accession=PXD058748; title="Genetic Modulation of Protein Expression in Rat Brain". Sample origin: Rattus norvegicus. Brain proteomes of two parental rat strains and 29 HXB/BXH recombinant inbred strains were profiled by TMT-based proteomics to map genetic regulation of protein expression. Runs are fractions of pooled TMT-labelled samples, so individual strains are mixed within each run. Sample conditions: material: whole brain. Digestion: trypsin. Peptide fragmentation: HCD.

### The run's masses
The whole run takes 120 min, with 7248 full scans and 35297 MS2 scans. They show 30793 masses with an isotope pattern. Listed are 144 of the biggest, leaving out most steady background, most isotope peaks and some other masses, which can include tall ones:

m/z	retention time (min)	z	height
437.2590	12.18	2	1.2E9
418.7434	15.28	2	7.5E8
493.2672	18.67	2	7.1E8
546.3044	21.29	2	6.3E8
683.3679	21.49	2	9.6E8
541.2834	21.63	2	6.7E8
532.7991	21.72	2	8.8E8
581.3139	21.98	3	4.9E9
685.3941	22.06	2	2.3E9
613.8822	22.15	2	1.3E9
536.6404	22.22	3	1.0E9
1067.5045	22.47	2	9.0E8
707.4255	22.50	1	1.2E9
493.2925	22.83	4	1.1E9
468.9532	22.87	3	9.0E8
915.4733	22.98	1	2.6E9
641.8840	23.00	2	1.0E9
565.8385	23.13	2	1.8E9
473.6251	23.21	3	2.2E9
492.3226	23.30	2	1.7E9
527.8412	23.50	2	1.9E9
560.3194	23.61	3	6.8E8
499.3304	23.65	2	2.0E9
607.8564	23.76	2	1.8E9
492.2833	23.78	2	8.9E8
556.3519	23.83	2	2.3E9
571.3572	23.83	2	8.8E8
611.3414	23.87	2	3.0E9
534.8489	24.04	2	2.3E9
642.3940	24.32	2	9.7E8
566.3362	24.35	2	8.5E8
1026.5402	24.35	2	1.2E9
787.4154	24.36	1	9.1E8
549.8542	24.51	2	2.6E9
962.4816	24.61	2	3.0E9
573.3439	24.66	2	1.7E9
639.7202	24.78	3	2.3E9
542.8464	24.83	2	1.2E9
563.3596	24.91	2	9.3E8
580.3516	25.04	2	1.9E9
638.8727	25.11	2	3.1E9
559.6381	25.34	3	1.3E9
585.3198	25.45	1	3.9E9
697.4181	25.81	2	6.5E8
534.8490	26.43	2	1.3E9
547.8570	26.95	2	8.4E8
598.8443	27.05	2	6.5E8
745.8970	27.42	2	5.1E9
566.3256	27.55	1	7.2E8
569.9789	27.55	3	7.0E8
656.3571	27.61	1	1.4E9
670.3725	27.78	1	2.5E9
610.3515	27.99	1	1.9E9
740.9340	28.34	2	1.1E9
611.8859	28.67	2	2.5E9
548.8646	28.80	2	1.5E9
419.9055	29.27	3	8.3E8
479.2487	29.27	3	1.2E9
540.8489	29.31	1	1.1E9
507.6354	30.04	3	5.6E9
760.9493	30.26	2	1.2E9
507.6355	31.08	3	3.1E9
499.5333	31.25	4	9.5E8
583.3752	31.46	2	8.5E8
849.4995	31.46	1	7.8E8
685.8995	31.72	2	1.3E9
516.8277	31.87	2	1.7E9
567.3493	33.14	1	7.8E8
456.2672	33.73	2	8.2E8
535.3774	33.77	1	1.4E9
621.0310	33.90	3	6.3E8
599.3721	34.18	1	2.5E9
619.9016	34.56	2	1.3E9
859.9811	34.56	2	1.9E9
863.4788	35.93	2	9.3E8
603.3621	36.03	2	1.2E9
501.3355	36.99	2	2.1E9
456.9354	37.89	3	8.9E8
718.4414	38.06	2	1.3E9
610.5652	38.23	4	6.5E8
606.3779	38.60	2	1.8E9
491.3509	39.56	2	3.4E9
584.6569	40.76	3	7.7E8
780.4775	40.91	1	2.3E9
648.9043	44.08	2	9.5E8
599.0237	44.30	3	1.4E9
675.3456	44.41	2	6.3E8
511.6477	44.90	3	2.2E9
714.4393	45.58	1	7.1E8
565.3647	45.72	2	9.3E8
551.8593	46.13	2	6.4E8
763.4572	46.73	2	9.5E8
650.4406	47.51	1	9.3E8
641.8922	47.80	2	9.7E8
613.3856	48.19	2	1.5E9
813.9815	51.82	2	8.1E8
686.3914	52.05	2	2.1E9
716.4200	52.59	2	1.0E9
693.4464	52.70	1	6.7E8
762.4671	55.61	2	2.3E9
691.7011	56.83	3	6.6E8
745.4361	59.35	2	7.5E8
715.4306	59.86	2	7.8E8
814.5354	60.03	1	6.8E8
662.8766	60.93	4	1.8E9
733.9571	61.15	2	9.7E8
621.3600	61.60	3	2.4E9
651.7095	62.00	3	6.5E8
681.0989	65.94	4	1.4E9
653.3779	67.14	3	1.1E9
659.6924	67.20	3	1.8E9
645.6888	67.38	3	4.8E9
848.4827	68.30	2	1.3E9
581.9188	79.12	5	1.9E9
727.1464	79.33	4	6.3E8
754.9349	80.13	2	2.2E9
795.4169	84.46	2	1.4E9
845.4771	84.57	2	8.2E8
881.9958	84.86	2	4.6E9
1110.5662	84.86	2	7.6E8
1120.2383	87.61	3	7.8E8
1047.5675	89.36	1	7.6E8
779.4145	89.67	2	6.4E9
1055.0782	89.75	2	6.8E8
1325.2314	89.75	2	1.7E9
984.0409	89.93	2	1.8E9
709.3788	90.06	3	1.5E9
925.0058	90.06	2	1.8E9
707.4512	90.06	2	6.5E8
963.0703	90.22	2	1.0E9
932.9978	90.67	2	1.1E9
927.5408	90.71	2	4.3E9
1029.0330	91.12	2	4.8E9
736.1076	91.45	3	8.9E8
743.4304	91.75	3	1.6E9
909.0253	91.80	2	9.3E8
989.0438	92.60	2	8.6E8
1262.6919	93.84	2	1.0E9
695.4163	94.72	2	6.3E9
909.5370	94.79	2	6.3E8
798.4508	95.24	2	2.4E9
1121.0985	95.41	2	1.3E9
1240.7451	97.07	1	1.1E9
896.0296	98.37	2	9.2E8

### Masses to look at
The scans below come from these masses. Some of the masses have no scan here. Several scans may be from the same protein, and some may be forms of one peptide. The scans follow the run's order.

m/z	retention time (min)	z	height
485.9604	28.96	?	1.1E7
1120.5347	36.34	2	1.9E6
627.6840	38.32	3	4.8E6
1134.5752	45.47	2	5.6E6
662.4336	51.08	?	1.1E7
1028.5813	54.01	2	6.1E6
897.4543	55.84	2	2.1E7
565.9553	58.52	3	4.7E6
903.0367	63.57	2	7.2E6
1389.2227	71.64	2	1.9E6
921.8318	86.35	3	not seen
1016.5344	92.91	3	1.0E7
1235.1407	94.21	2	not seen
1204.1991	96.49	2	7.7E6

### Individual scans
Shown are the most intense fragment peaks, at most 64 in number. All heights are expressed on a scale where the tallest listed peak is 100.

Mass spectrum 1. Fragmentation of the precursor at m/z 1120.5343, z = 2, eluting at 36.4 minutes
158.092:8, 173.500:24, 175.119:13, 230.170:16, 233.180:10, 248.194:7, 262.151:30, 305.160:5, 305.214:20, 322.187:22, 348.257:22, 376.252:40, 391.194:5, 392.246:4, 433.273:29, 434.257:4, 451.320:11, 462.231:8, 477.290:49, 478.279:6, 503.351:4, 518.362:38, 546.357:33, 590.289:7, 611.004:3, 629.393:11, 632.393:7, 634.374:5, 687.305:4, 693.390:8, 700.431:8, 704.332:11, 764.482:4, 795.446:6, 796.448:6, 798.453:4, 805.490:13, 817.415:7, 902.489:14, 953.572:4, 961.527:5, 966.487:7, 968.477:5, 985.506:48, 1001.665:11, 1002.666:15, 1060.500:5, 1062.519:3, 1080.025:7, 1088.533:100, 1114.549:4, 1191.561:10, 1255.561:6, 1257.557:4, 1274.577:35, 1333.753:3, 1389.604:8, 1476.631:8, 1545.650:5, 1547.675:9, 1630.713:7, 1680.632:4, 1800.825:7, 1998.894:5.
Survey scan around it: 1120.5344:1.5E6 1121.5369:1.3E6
Putative peptide: [TMTpro]-AGIM[Oxidation]ASDC[Carbamidomethyl]EPALNQAESR - near certain
Explained peaks:
158.092:8 "y1-NH3", 173.500:24 "none", 175.119:13 "y1", 230.170:16 "none", 233.180:10 "none", 248.194:7 "none", 262.151:30 "y2", 305.160:5 "none", 305.214:20 "cleaved tag", 322.187:22 "none", 348.257:22 "a1", 376.252:40 "b1", 391.194:5 "y3", 392.246:4 "none", 433.273:29 "b2", 434.257:4 "none", 451.320:11 "none", 462.231:8 "y4", 477.290:49 "none", 478.279:6 "none", 503.351:4 "none", 518.362:38 "a3", 546.357:33 "b3", 590.289:7 "y5", 611.004:3 "none", 629.393:11 "b4-CH4SO", 632.393:7 "none", 634.374:5 "none", 687.305:4 "y6-NH3", 693.390:8 "b4", 700.431:8 "b5-CH4SO", 704.332:11 "y6", 764.482:4 "none", 795.446:6 "none", 796.448:6 "none", 798.453:4 "none", 805.490:13 "none", 817.415:7 "y7", 902.489:14 "b7-CH4SO", 953.572:4 "none", 961.527:5 "none", 966.487:7 "b7", 968.477:5 "y9-NH3", 985.506:48 "y9", 1001.665:11 "none", 1002.666:15 "none", 1060.500:5 "none", 1062.519:3 "b8-CH4SO", 1080.025:7 "none", 1088.533:100 "prec-CH4SO++", 1114.549:4 "y10", 1191.561:10 "b9-CH4SO", 1255.561:6 "b9", 1257.557:4 "y11-NH3", 1274.577:35 "y11", 1333.753:3 "none", 1389.604:8 "y12", 1476.631:8 "y13", 1545.650:5 "none", 1547.675:9 "y14", 1630.713:7 "y15-CH4SO", 1680.632:4 "none", 1800.825:7 "y17-CH4SO", 1998.894:5 "none".

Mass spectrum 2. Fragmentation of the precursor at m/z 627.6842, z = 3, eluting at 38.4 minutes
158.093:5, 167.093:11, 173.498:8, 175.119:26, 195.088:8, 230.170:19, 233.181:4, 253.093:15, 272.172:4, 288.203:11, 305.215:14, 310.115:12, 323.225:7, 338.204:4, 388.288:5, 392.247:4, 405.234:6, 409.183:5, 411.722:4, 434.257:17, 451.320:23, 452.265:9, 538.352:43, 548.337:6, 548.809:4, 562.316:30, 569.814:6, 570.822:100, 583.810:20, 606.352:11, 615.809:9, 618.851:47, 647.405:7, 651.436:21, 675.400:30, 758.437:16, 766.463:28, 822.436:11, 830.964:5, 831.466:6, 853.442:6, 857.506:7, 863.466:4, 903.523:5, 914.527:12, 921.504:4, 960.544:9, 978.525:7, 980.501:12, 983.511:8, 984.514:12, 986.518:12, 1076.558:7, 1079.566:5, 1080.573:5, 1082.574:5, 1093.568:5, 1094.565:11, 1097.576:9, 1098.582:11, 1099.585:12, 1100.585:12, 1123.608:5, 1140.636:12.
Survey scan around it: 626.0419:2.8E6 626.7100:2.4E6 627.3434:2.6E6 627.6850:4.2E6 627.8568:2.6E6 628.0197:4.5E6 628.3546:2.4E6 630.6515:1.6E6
Putative peptide: [TMTpro]-EQLM[Oxidation]VGHDISK[TMTpro] - near certain
Explained peaks:
158.093:5 "none", 167.093:11 "none", 173.498:8 "none", 175.119:26 "none", 195.088:8 "none", 230.170:19 "none", 233.181:4 "none", 253.093:15 "none", 272.172:4 "none", 288.203:11 "none", 305.215:14 "cleaved tag", 310.115:12 "int. GHD", 323.225:7 "none", 338.204:4 "none", 388.288:5 "none", 392.247:4 "none", 405.234:6 "none", 409.183:5 "int. VGHD", 411.722:4 "none", 434.257:17 "b1", 451.320:23 "y1", 452.265:9 "y5++", 538.352:43 "y2", 548.337:6 "none", 548.809:4 "none", 562.316:30 "b2", 569.814:6 "none", 570.822:100 "none", 583.810:20 "none", 606.352:11 "prec-CH4SO+++", 615.809:9 "b8++", 618.851:47 "none", 647.405:7 "a3", 651.436:21 "y3", 675.400:30 "b3", 758.437:16 "b4-CH4SO", 766.463:28 "y4", 822.436:11 "b4", 830.964:5 "none", 831.466:6 "none", 853.442:6 "none", 857.506:7 "b5-CH4SO", 863.466:4 "none", 903.523:5 "y5", 914.527:12 "b6-CH4SO", 921.504:4 "b5", 960.544:9 "y6", 978.525:7 "b6", 980.501:12 "none", 983.511:8 "none", 984.514:12 "none", 986.518:12 "none", 1076.558:7 "none", 1079.566:5 "none", 1080.573:5 "none", 1082.574:5 "none", 1093.568:5 "none", 1094.565:11 "none", 1097.576:9 "b7-H2O", 1098.582:11 "b7-H2O 13C", 1099.585:12 "b7-H2O 13C2", 1100.585:12 "b7-H2O 13C3", 1123.608:5 "none", 1140.636:12 "none".

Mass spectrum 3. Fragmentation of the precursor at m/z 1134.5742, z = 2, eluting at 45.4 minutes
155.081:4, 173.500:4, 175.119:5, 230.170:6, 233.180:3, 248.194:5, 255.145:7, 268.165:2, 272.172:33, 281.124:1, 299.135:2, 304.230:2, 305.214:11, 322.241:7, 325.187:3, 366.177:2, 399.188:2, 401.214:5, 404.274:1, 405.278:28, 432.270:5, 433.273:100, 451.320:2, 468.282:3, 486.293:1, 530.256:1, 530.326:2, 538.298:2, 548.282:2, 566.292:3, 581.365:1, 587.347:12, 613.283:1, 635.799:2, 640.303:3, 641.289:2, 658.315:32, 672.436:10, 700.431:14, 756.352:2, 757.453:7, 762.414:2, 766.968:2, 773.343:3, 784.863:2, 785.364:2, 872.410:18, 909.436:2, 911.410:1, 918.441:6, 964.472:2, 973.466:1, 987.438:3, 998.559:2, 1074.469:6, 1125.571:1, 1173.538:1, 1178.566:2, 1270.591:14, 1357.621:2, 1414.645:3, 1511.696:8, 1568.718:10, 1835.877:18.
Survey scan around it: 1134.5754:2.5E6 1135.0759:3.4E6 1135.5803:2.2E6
Putative peptide: [TMTpro]-QPGIGPGSPVSDVDQEEPR - near certain
Explained peaks:
155.081:4 "int. PG", 173.500:4 "none", 175.119:5 "y1", 230.170:6 "none", 233.180:3 "none", 248.194:5 "none", 255.145:7 "y2-NH3", 268.165:2 "int. PGI", 272.172:33 "y2", 281.124:1 "none", 299.135:2 "int. GPGS", 304.230:2 "none", 305.214:11 "cleaved tag", 322.241:7 "none", 325.187:3 "int. PGIG", 366.177:2 "none", 399.188:2 "int. PVSD", 401.214:5 "y3", 404.274:1 "none", 405.278:28 "a1", 432.270:5 "none", 433.273:100 "b1", 451.320:2 "none", 468.282:3 "none", 486.293:1 "none", 530.256:1 "y4", 530.326:2 "b2", 538.298:2 "none", 548.282:2 "none", 566.292:3 "none", 581.365:1 "none", 587.347:12 "b3", 613.283:1 "int. PVSDVD", 635.799:2 "y11++", 640.303:3 "y5-H2O", 641.289:2 "y5-NH3", 658.315:32 "y5", 672.436:10 "a4", 700.431:14 "b4", 756.352:2 "y14++", 757.453:7 "b5", 762.414:2 "none", 766.968:2 "none", 773.343:3 "y6", 784.863:2 "y15++", 785.364:2 "y15++ 13C", 872.410:18 "y7", 909.436:2 "y18-H2O++", 911.410:1 "none", 918.441:6 "y18++", 964.472:2 "none", 973.466:1 "none", 987.438:3 "y8", 998.559:2 "b8", 1074.469:6 "y9", 1125.571:1 "prec-H2O++", 1173.538:1 "y10", 1178.566:2 "none", 1270.591:14 "y11", 1357.621:2 "y12", 1414.645:3 "y13", 1511.696:8 "y14", 1568.718:10 "y15", 1835.877:18 "y18".

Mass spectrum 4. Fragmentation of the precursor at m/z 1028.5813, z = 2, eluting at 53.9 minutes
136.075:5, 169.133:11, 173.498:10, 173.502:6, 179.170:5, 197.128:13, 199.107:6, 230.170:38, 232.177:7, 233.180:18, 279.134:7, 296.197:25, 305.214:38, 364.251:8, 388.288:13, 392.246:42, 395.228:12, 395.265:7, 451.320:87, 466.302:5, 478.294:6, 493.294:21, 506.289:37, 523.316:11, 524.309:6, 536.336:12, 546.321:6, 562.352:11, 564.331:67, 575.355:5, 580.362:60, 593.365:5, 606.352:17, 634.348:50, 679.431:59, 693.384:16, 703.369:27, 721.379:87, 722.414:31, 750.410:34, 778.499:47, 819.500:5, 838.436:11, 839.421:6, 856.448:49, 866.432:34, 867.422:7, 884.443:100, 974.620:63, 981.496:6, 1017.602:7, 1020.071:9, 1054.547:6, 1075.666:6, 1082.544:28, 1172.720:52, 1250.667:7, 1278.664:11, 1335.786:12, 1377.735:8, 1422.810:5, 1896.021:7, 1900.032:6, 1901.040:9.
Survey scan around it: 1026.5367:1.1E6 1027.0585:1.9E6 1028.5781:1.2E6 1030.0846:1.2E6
Putative peptide: [TMTpro]-SNQSYPTPVVVEK[TMTpro] - near certain
Explained peaks:
136.075:5 "imm(Y)", 169.133:11 "int. PV-CO", 173.498:10 "none", 173.502:6 "none", 179.170:5 "none", 197.128:13 "int. PV", 199.107:6 "int. PT", 230.170:38 "none", 232.177:7 "none", 233.180:18 "none", 279.134:7 "none", 296.197:25 "int. PVV", 305.214:38 "cleaved tag", 364.251:8 "a1", 388.288:13 "none", 392.246:42 "b1", 395.228:12 "int. PTPV", 395.265:7 "int. PVVV", 451.320:87 "y1", 466.302:5 "none", 478.294:6 "a2", 493.294:21 "none", 506.289:37 "b2", 523.316:11 "none", 524.309:6 "int. PVVVE", 536.336:12 "none", 546.321:6 "none", 562.352:11 "y2-H2O", 564.331:67 "none", 575.355:5 "none", 580.362:60 "y2", 593.365:5 "int. PTPVVV", 606.352:17 "a3", 634.348:50 "b3", 679.431:59 "y3", 693.384:16 "a4", 703.369:27 "b4-H2O", 721.379:87 "b4", 722.414:31 "none", 750.410:34 "none", 778.499:47 "y4", 819.500:5 "none", 838.436:11 "none", 839.421:6 "none", 856.448:49 "a5", 866.432:34 "b5-H2O", 867.422:7 "b5-NH3", 884.443:100 "b5", 974.620:63 "y6", 981.496:6 "b6", 1017.602:7 "none", 1020.071:9 "prec-NH3++", 1054.547:6 "a7", 1075.666:6 "y7", 1082.544:28 "b7", 1172.720:52 "y8", 1250.667:7 "a9", 1278.664:11 "b9", 1335.786:12 "y9", 1377.735:8 "b10", 1422.810:5 "y10", 1896.021:7 "none", 1900.032:6 "none", 1901.040:9 "none".

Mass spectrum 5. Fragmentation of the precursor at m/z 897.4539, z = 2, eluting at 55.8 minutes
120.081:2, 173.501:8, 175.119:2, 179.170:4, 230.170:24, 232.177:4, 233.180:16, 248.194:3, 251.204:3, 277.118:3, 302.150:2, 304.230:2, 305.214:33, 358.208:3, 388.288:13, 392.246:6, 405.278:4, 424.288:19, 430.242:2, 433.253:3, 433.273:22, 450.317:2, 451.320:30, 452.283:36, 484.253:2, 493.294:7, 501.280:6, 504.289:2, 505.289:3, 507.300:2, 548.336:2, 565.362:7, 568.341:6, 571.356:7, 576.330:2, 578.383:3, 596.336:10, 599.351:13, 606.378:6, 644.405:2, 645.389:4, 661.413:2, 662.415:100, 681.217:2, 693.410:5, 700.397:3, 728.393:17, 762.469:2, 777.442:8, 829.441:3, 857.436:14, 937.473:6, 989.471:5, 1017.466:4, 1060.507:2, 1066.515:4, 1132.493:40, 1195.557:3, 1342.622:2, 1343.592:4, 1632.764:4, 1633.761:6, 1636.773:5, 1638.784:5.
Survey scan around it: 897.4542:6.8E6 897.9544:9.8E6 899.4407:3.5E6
Putative peptide: [TMTpro]-FFEEC[Carbamidomethyl]DPNK[TMTpro] - near certain
Explained peaks:
120.081:2 "imm(F)", 173.501:8 "none", 175.119:2 "none", 179.170:4 "none", 230.170:24 "none", 232.177:4 "none", 233.180:16 "none", 248.194:3 "none", 251.204:3 "none", 277.118:3 "int. FE", 302.150:2 "none", 304.230:2 "none", 305.214:33 "cleaved tag", 358.208:3 "none", 388.288:13 "none", 392.246:6 "none", 405.278:4 "none", 424.288:19 "a1", 430.242:2 "none", 433.253:3 "none", 433.273:22 "none", 450.317:2 "none", 451.320:30 "y1", 452.283:36 "b1", 484.253:2 "none", 493.294:7 "none", 501.280:6 "none", 504.289:2 "none", 505.289:3 "none", 507.300:2 "none", 548.336:2 "y2-NH3", 565.362:7 "y2", 568.341:6 "none", 571.356:7 "a2", 576.330:2 "none", 578.383:3 "none", 596.336:10 "none", 599.351:13 "b2", 606.378:6 "none", 644.405:2 "y3-H2O", 645.389:4 "y3-NH3", 661.413:2 "none", 662.415:100 "y3", 681.217:2 "none", 693.410:5 "none", 700.397:3 "a3", 728.393:17 "b3", 762.469:2 "none", 777.442:8 "y4", 829.441:3 "a4", 857.436:14 "b4", 937.473:6 "y5", 989.471:5 "a5", 1017.466:4 "b5", 1060.507:2 "none", 1066.515:4 "y6", 1132.493:40 "b6", 1195.557:3 "y7", 1342.622:2 "y8", 1343.592:4 "b8", 1632.764:4 "none", 1633.761:6 "none", 1636.773:5 "none", 1638.784:5 "none".

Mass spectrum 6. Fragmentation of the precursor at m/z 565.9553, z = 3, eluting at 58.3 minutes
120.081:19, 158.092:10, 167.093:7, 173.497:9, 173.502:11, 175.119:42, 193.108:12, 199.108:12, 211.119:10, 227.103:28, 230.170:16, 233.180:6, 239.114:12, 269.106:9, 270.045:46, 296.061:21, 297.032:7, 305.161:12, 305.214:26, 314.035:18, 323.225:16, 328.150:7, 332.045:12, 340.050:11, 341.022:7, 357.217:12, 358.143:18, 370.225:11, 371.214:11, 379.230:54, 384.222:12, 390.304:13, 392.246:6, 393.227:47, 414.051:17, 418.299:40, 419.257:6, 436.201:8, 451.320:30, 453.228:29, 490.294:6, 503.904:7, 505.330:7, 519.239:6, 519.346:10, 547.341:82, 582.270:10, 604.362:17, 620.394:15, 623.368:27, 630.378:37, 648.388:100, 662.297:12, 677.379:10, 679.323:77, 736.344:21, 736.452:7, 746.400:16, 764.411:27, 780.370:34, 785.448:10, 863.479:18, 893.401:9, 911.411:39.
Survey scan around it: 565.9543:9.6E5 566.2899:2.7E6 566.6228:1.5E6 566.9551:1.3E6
Putative peptide: [TMTpro]-LETHMTPEMFR - near certain
Explained peaks:
120.081:19 "imm(F)", 158.092:10 "y1-NH3", 167.093:7 "none", 173.497:9 "none", 173.502:11 "none", 175.119:42 "y1", 193.108:12 "none", 199.108:12 "int. TP", 211.119:10 "int. TH-CO", 227.103:28 "int. PE", 230.170:16 "none", 233.180:6 "none", 239.114:12 "int. TH", 269.106:9 "int. HM", 270.045:46 "none", 296.061:21 "none", 297.032:7 "none", 305.161:12 "y2-NH3", 305.214:26 "cleaved tag", 314.035:18 "none", 323.225:16 "none", 328.150:7 "int. TPE", 332.045:12 "none", 340.050:11 "none", 341.022:7 "none", 357.217:12 "none", 358.143:18 "int. PEM", 370.225:11 "none", 371.214:11 "none", 379.230:54 "none", 384.222:12 "b4-H2O++", 390.304:13 "a1", 392.246:6 "none", 393.227:47 "b4++", 414.051:17 "none", 418.299:40 "b1", 419.257:6 "none", 436.201:8 "y3-NH3", 451.320:30 "none", 453.228:29 "y3", 490.294:6 "none", 503.904:7 "none", 505.330:7 "none", 519.239:6 "none", 519.346:10 "a2", 547.341:82 "b2", 582.270:10 "y4", 604.362:17 "none", 620.394:15 "a3", 623.368:27 "none", 630.378:37 "b3-H2O", 648.388:100 "b3", 662.297:12 "y5-NH3", 677.379:10 "none", 679.323:77 "y5", 736.344:21 "none", 736.452:7 "none", 746.400:16 "none", 764.411:27 "none", 780.370:34 "y6", 785.448:10 "b4", 863.479:18 "none", 893.401:9 "y7-H2O", 911.411:39 "y7".

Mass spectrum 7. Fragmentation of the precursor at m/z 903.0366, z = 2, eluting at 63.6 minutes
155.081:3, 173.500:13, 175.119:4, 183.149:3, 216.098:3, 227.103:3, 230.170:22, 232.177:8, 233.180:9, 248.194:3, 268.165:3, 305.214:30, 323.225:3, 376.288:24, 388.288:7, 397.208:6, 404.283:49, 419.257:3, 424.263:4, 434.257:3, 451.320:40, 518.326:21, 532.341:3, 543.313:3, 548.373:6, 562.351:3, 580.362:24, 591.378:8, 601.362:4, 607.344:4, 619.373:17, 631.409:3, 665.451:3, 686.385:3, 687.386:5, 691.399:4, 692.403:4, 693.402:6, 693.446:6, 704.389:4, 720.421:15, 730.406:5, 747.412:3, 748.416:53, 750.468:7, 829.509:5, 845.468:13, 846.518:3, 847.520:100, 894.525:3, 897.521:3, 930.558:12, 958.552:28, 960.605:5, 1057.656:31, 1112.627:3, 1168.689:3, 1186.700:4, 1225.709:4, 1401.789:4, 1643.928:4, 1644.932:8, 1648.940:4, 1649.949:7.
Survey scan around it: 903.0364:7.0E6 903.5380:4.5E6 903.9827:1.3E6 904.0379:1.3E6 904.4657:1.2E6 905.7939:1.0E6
Putative peptide: [TMTpro]-VNTEPLPGIEK[TMTpro] - near certain
Explained peaks:
155.081:3 "int. PG", 173.500:13 "none", 175.119:4 "none", 183.149:3 "none", 216.098:3 "int. NT", 227.103:3 "int. EP", 230.170:22 "none", 232.177:8 "none", 233.180:9 "none", 248.194:3 "none", 268.165:3 "int. LPG", 305.214:30 "cleaved tag", 323.225:3 "none", 376.288:24 "a1", 388.288:7 "none", 397.208:6 "int. PGIE", 404.283:49 "b1", 419.257:3 "none", 424.263:4 "y5++", 434.257:3 "none", 451.320:40 "y1", 518.326:21 "b2", 532.341:3 "none", 543.313:3 "none", 548.373:6 "none", 562.351:3 "y2-H2O", 580.362:24 "y2", 591.378:8 "a3", 601.362:4 "b3-H2O", 607.344:4 "int. PLPGIE", 619.373:17 "b3", 631.409:3 "none", 665.451:3 "none", 686.385:3 "none", 687.386:5 "none", 691.399:4 "none", 692.403:4 "none", 693.402:6 "none", 693.446:6 "y3", 704.389:4 "none", 720.421:15 "a4", 730.406:5 "b4-H2O", 747.412:3 "none", 748.416:53 "b4", 750.468:7 "y4", 829.509:5 "y5-H2O", 845.468:13 "b5", 846.518:3 "none", 847.520:100 "y5", 894.525:3 "prec-NH3++", 897.521:3 "none", 930.558:12 "a6", 958.552:28 "b6", 960.605:5 "y6", 1057.656:31 "y7", 1112.627:3 "b8", 1168.689:3 "y8-H2O", 1186.700:4 "y8", 1225.709:4 "b9", 1401.789:4 "y10", 1643.928:4 "none", 1644.932:8 "none", 1648.940:4 "none", 1649.949:7 "none".

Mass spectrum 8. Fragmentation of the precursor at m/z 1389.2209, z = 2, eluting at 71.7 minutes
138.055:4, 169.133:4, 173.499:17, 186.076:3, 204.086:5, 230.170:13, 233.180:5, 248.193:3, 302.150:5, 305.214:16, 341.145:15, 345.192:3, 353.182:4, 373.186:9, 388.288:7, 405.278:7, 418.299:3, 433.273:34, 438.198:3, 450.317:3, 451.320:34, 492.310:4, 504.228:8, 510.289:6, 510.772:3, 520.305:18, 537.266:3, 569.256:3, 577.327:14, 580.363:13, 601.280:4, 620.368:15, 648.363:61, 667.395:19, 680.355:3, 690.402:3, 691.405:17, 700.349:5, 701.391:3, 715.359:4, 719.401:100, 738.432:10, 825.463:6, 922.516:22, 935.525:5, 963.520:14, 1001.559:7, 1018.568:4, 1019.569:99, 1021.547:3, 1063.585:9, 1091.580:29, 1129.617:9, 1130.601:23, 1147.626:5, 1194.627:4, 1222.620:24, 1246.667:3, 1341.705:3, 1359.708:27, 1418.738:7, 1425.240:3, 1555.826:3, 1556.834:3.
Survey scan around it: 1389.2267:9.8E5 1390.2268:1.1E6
Putative peptide: [TMTpro]-QSGAAPFGAMPVPDQPPSASEK[TMTpro] - near certain
Explained peaks:
138.055:4 "none", 169.133:4 "none", 173.499:17 "none", 186.076:3 "none", 204.086:5 "none", 230.170:13 "none", 233.180:5 "none", 248.193:3 "none", 302.150:5 "int. PFG", 305.214:16 "cleaved tag", 341.145:15 "int. PDQ", 345.192:3 "none", 353.182:4 "int. PPSA", 373.186:9 "int. APFG", 388.288:7 "none", 405.278:7 "a1", 418.299:3 "none", 433.273:34 "b1", 438.198:3 "int. PDQP", 450.317:3 "none", 451.320:34 "y1", 492.310:4 "a2", 504.228:8 "int. PFGAM", 510.289:6 "none", 510.772:3 "none", 520.305:18 "b2", 537.266:3 "int. PVPDQ", 569.256:3 "int. PPSASE", 577.327:14 "b3", 580.363:13 "y2", 601.280:4 "int. PFGAMP", 620.368:15 "a4", 648.363:61 "b4", 667.395:19 "y3", 680.355:3 "none", 690.402:3 "none", 691.405:17 "a5", 700.349:5 "none", 701.391:3 "b5-H2O", 715.359:4 "none", 719.401:100 "b5", 738.432:10 "y4", 825.463:6 "y5", 922.516:22 "y6", 935.525:5 "a7", 963.520:14 "b7", 1001.559:7 "y7-H2O", 1018.568:4 "none", 1019.569:99 "y7", 1021.547:3 "none", 1063.585:9 "a9", 1091.580:29 "b9", 1129.617:9 "y8-H2O", 1130.601:23 "y8-NH3", 1147.626:5 "y8", 1194.627:4 "a10", 1222.620:24 "b10", 1246.667:3 "none", 1341.705:3 "y10-H2O", 1359.708:27 "y10", 1418.738:7 "b12", 1425.240:3 "none", 1555.826:3 "y12", 1556.834:3 "y12 13C".

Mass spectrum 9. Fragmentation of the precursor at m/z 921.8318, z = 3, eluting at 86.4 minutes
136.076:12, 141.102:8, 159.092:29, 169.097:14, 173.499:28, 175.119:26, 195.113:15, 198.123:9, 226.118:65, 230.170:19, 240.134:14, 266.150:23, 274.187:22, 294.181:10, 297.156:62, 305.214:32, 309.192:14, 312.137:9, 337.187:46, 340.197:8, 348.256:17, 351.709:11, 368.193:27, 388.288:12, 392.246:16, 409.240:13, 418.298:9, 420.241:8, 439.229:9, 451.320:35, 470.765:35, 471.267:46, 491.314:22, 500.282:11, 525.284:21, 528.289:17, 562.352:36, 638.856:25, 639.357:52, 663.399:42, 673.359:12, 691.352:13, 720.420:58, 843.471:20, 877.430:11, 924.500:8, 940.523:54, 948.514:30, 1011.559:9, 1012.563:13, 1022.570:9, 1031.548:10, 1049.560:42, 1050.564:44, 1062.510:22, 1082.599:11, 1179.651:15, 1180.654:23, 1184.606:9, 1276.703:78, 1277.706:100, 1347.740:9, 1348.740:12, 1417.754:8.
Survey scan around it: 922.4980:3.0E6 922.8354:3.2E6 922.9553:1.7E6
Putative peptide: [TMTpro]-SVATGPMTPQAAAPPAAPPVFPEVR - near certain
Explained peaks:
136.076:12 "none", 141.102:8 "none", 159.092:29 "none", 169.097:14 "none", 173.499:28 "none", 175.119:26 "y1", 195.113:15 "none", 198.123:9 "none", 226.118:65 "none", 230.170:19 "none", 240.134:14 "int. AAP", 266.150:23 "int. APP", 274.187:22 "y2", 294.181:10 "int. PPV", 297.156:62 "int. PQA", 305.214:32 "cleaved tag", 309.192:14 "none", 312.137:9 "none", 337.187:46 "int. AAPP", 340.197:8 "none", 348.256:17 "none", 351.709:11 "none", 368.193:27 "int. PQAA", 388.288:12 "none", 392.246:16 "b1", 409.240:13 "none", 418.298:9 "none", 420.241:8 "none", 439.229:9 "int. PQAAA", 451.320:35 "none", 470.765:35 "y8++", 471.267:46 "none", 491.314:22 "b2", 500.282:11 "y4", 525.284:21 "none", 528.289:17 "none", 562.352:36 "b3", 638.856:25 "y12++", 639.357:52 "none", 663.399:42 "b4", 673.359:12 "none", 691.352:13 "none", 720.420:58 "b5", 843.471:20 "y7", 877.430:11 "none", 924.500:8 "none", 940.523:54 "y8", 948.514:30 "b7", 1011.559:9 "y9", 1012.563:13 "none", 1022.570:9 "none", 1031.548:10 "b8-H2O", 1049.560:42 "b8", 1050.564:44 "b8 13C", 1062.510:22 "none", 1082.599:11 "y10", 1179.651:15 "y11", 1180.654:23 "none", 1184.606:9 "none", 1276.703:78 "y12", 1277.706:100 "y12 13C", 1347.740:9 "y13", 1348.740:12 "y13 13C", 1417.754:8 "none".

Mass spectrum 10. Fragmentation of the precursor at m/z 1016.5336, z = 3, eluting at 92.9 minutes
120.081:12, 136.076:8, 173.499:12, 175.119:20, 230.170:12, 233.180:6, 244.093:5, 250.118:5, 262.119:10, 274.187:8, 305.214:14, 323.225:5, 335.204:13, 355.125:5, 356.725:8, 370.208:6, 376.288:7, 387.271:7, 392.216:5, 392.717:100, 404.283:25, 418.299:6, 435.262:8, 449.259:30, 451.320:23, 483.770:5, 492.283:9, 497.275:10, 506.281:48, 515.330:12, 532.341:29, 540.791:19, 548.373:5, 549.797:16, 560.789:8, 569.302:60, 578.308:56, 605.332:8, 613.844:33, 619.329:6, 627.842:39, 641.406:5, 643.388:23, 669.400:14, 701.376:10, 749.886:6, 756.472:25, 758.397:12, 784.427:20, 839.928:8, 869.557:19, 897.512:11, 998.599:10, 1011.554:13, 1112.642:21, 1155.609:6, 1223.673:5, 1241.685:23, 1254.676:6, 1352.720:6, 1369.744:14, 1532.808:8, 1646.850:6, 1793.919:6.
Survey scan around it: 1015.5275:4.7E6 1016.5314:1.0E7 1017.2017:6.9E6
Putative peptide: [TMTpro]-VQHDLNSGVFNYQENEIIQQIVR - near certain
Explained peaks:
120.081:12 "imm(F)", 136.076:8 "imm(Y)", 173.499:12 "none", 175.119:20 "y1", 230.170:12 "none", 233.180:6 "none", 244.093:5 "int. EN", 250.118:5 "none", 262.119:10 "int. FN", 274.187:8 "y2", 305.214:14 "cleaved tag", 323.225:5 "none", 335.204:13 "b3++", 355.125:5 "none", 356.725:8 "none", 370.208:6 "int. IQQ", 376.288:7 "a1", 387.271:7 "y3", 392.216:5 "none", 392.717:100 "b4++", 404.283:25 "b1", 418.299:6 "none", 435.262:8 "none", 449.259:30 "b5++", 451.320:23 "none", 483.770:5 "none", 492.283:9 "none", 497.275:10 "b6-H2O++", 506.281:48 "b6++", 515.330:12 "y4", 532.341:29 "b2", 540.791:19 "b7-H2O++", 548.373:5 "none", 549.797:16 "b7++", 560.789:8 "none", 569.302:60 "b8-H2O++", 578.308:56 "b8++", 605.332:8 "none", 613.844:33 "none", 619.329:6 "b9-NH3++", 627.842:39 "b9++", 641.406:5 "a3", 643.388:23 "y5", 669.400:14 "b3", 701.376:10 "b10++", 749.886:6 "b11-NH3++", 756.472:25 "y6", 758.397:12 "b11++", 784.427:20 "b4", 839.928:8 "b12++", 869.557:19 "y7", 897.512:11 "b5", 998.599:10 "y8", 1011.554:13 "b6", 1112.642:21 "y9", 1155.609:6 "b8", 1223.673:5 "y10-H2O", 1241.685:23 "y10", 1254.676:6 "b9", 1352.720:6 "y11-NH3", 1369.744:14 "y11", 1532.808:8 "y12", 1646.850:6 "y13", 1793.919:6 "y14".

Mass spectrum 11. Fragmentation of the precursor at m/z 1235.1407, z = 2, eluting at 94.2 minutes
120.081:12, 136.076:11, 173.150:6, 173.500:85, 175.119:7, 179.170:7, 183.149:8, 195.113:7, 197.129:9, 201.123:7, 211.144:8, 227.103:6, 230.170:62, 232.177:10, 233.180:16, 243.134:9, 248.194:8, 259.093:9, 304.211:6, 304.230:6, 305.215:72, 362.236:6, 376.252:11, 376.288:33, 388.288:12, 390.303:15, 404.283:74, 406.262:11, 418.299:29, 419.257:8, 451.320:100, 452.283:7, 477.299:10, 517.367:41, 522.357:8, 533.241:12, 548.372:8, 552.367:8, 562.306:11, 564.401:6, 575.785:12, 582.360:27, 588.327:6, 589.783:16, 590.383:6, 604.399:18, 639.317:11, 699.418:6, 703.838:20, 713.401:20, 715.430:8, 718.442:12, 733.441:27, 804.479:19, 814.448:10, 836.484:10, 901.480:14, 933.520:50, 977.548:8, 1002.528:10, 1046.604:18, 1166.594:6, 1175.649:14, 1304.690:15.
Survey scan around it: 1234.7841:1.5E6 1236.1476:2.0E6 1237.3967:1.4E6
Putative peptide: [TMTpro]-VISEAELEEYTSTMMK[TMTpro] - near certain
Explained peaks:
120.081:12 "none", 136.076:11 "imm(Y)", 173.150:6 "none", 173.500:85 "none", 175.119:7 "none", 179.170:7 "none", 183.149:8 "none", 195.113:7 "none", 197.129:9 "none", 201.123:7 "int. IS", 211.144:8 "none", 227.103:6 "none", 230.170:62 "none", 232.177:10 "none", 233.180:16 "none", 243.134:9 "int. EL", 248.194:8 "none", 259.093:9 "int. EE", 304.211:6 "none", 304.230:6 "none", 305.215:72 "cleaved tag", 362.236:6 "none", 376.252:11 "none", 376.288:33 "a1", 388.288:12 "none", 390.303:15 "none", 404.283:74 "b1", 406.262:11 "none", 418.299:29 "none", 419.257:8 "none", 451.320:100 "y1", 452.283:7 "none", 477.299:10 "none", 517.367:41 "b2", 522.357:8 "none", 533.241:12 "none", 548.372:8 "none", 552.367:8 "none", 562.306:11 "none", 564.401:6 "none", 575.785:12 "none", 582.360:27 "y2", 588.327:6 "none", 589.783:16 "none", 590.383:6 "none", 604.399:18 "b3", 639.317:11 "none", 699.418:6 "none", 703.838:20 "none", 713.401:20 "y3", 715.430:8 "b4-H2O", 718.442:12 "none", 733.441:27 "b4", 804.479:19 "b5", 814.448:10 "y4", 836.484:10 "none", 901.480:14 "y5", 933.520:50 "b6", 977.548:8 "none", 1002.528:10 "y6", 1046.604:18 "b7", 1166.594:6 "none", 1175.649:14 "b8", 1304.690:15 "b9".

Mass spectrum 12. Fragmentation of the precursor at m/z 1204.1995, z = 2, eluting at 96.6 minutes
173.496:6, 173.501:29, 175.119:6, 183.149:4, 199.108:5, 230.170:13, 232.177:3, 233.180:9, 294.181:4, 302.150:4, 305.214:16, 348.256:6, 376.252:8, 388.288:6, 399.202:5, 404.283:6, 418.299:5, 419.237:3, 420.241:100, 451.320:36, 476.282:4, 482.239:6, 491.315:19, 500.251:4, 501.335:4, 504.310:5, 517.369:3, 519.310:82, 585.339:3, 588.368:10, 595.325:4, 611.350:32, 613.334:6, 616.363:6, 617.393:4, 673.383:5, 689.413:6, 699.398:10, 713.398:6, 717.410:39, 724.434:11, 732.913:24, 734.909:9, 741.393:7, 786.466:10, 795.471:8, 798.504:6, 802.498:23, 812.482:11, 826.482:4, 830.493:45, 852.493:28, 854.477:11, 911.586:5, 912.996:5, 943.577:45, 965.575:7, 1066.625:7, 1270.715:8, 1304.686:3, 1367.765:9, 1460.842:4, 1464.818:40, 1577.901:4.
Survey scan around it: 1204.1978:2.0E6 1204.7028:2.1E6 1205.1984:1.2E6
Putative peptide: [TMTpro]-DVPTILPPGFTIGAIC[Carbamidomethyl]K[TMTpro] - near certain
Explained peaks:
173.496:6 "none", 173.501:29 "none", 175.119:6 "none", 183.149:4 "none", 199.108:5 "int. PT", 230.170:13 "none", 232.177:3 "none", 233.180:9 "none", 294.181:4 "none", 302.150:4 "int. PGF", 305.214:16 "cleaved tag", 348.256:6 "none", 376.252:8 "none", 388.288:6 "none", 399.202:5 "int. PPGF", 404.283:6 "none", 418.299:5 "none", 419.237:3 "none", 420.241:100 "b1", 451.320:36 "y1", 476.282:4 "none", 482.239:6 "none", 491.315:19 "a2", 500.251:4 "int. PPGFT", 501.335:4 "none", 504.310:5 "none", 517.369:3 "none", 519.310:82 "b2", 585.339:3 "none", 588.368:10 "a3", 595.325:4 "none", 611.350:32 "y2", 613.334:6 "int. PPGFTI", 616.363:6 "b3", 617.393:4 "none", 673.383:5 "none", 689.413:6 "a4", 699.398:10 "b4-H2O", 713.398:6 "none", 717.410:39 "b4", 724.434:11 "y3", 732.913:24 "y11++", 734.909:9 "none", 741.393:7 "none", 786.466:10 "none", 795.471:8 "y4", 798.504:6 "none", 802.498:23 "a5", 812.482:11 "b5-H2O", 826.482:4 "none", 830.493:45 "b5", 852.493:28 "y5", 854.477:11 "none", 911.586:5 "none", 912.996:5 "none", 943.577:45 "b6", 965.575:7 "y6", 1066.625:7 "y7", 1270.715:8 "y9", 1304.686:3 "none", 1367.765:9 "y10", 1460.842:4 "none", 1464.818:40 "y11", 1577.901:4 "y12".

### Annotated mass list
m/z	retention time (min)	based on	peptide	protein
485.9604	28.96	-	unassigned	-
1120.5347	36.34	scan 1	[TMTpro]-AGIM[Oxidation]ASDC[Carbamidomethyl]EPALNQAESR	Ncdn
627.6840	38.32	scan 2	[TMTpro]-EQLM[Oxidation]VGHDISK[TMTpro]	Scgn
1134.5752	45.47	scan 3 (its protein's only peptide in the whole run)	[TMTpro]-QPGIGPGSPVSDVDQEEPR	Plppr3 (rests on one peptide)
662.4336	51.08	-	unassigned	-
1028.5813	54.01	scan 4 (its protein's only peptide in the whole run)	[TMTpro]-SNQSYPTPVVVEK[TMTpro]	Rcbtb2 (rests on one peptide)
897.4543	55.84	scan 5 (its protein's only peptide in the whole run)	[TMTpro]-FFEEC[Carbamidomethyl]DPNK[TMTpro]	Sparcl1 (rests on one peptide)
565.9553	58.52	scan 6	[TMTpro]-LETHMTPEMFR	Dhx9
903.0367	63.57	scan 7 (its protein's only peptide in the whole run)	[TMTpro]-VNTEPLPGIEK[TMTpro]	Pbld (rests on one peptide)
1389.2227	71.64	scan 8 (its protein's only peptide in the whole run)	[TMTpro]-QSGAAPFGAMPVPDQPPSASEK[TMTpro]	Ctnnd2 (rests on one peptide)
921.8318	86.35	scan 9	[TMTpro]-SVATGPMTPQAAAPPAAPPVFPEVR	Gprin1
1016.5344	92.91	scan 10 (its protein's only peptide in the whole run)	[TMTpro]-VQHDLNSGVFNYQENEIIQQIVR	Hcn4 (rests on one peptide)
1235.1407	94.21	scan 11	[TMTpro]-VISEAELEEYTSTMMK[TMTpro]	Scgn
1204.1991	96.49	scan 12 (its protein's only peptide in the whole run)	[TMTpro]-DVPTILPPGFTIGAIC[Carbamidomethyl]K[TMTpro]	Hmbs (rests on one peptide)

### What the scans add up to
- Scans 2 and 11: 2 peptides of Secretagogin (Scgn, F1LN07). These scans cover residues 64-74 and 144-159 of its 276 residues.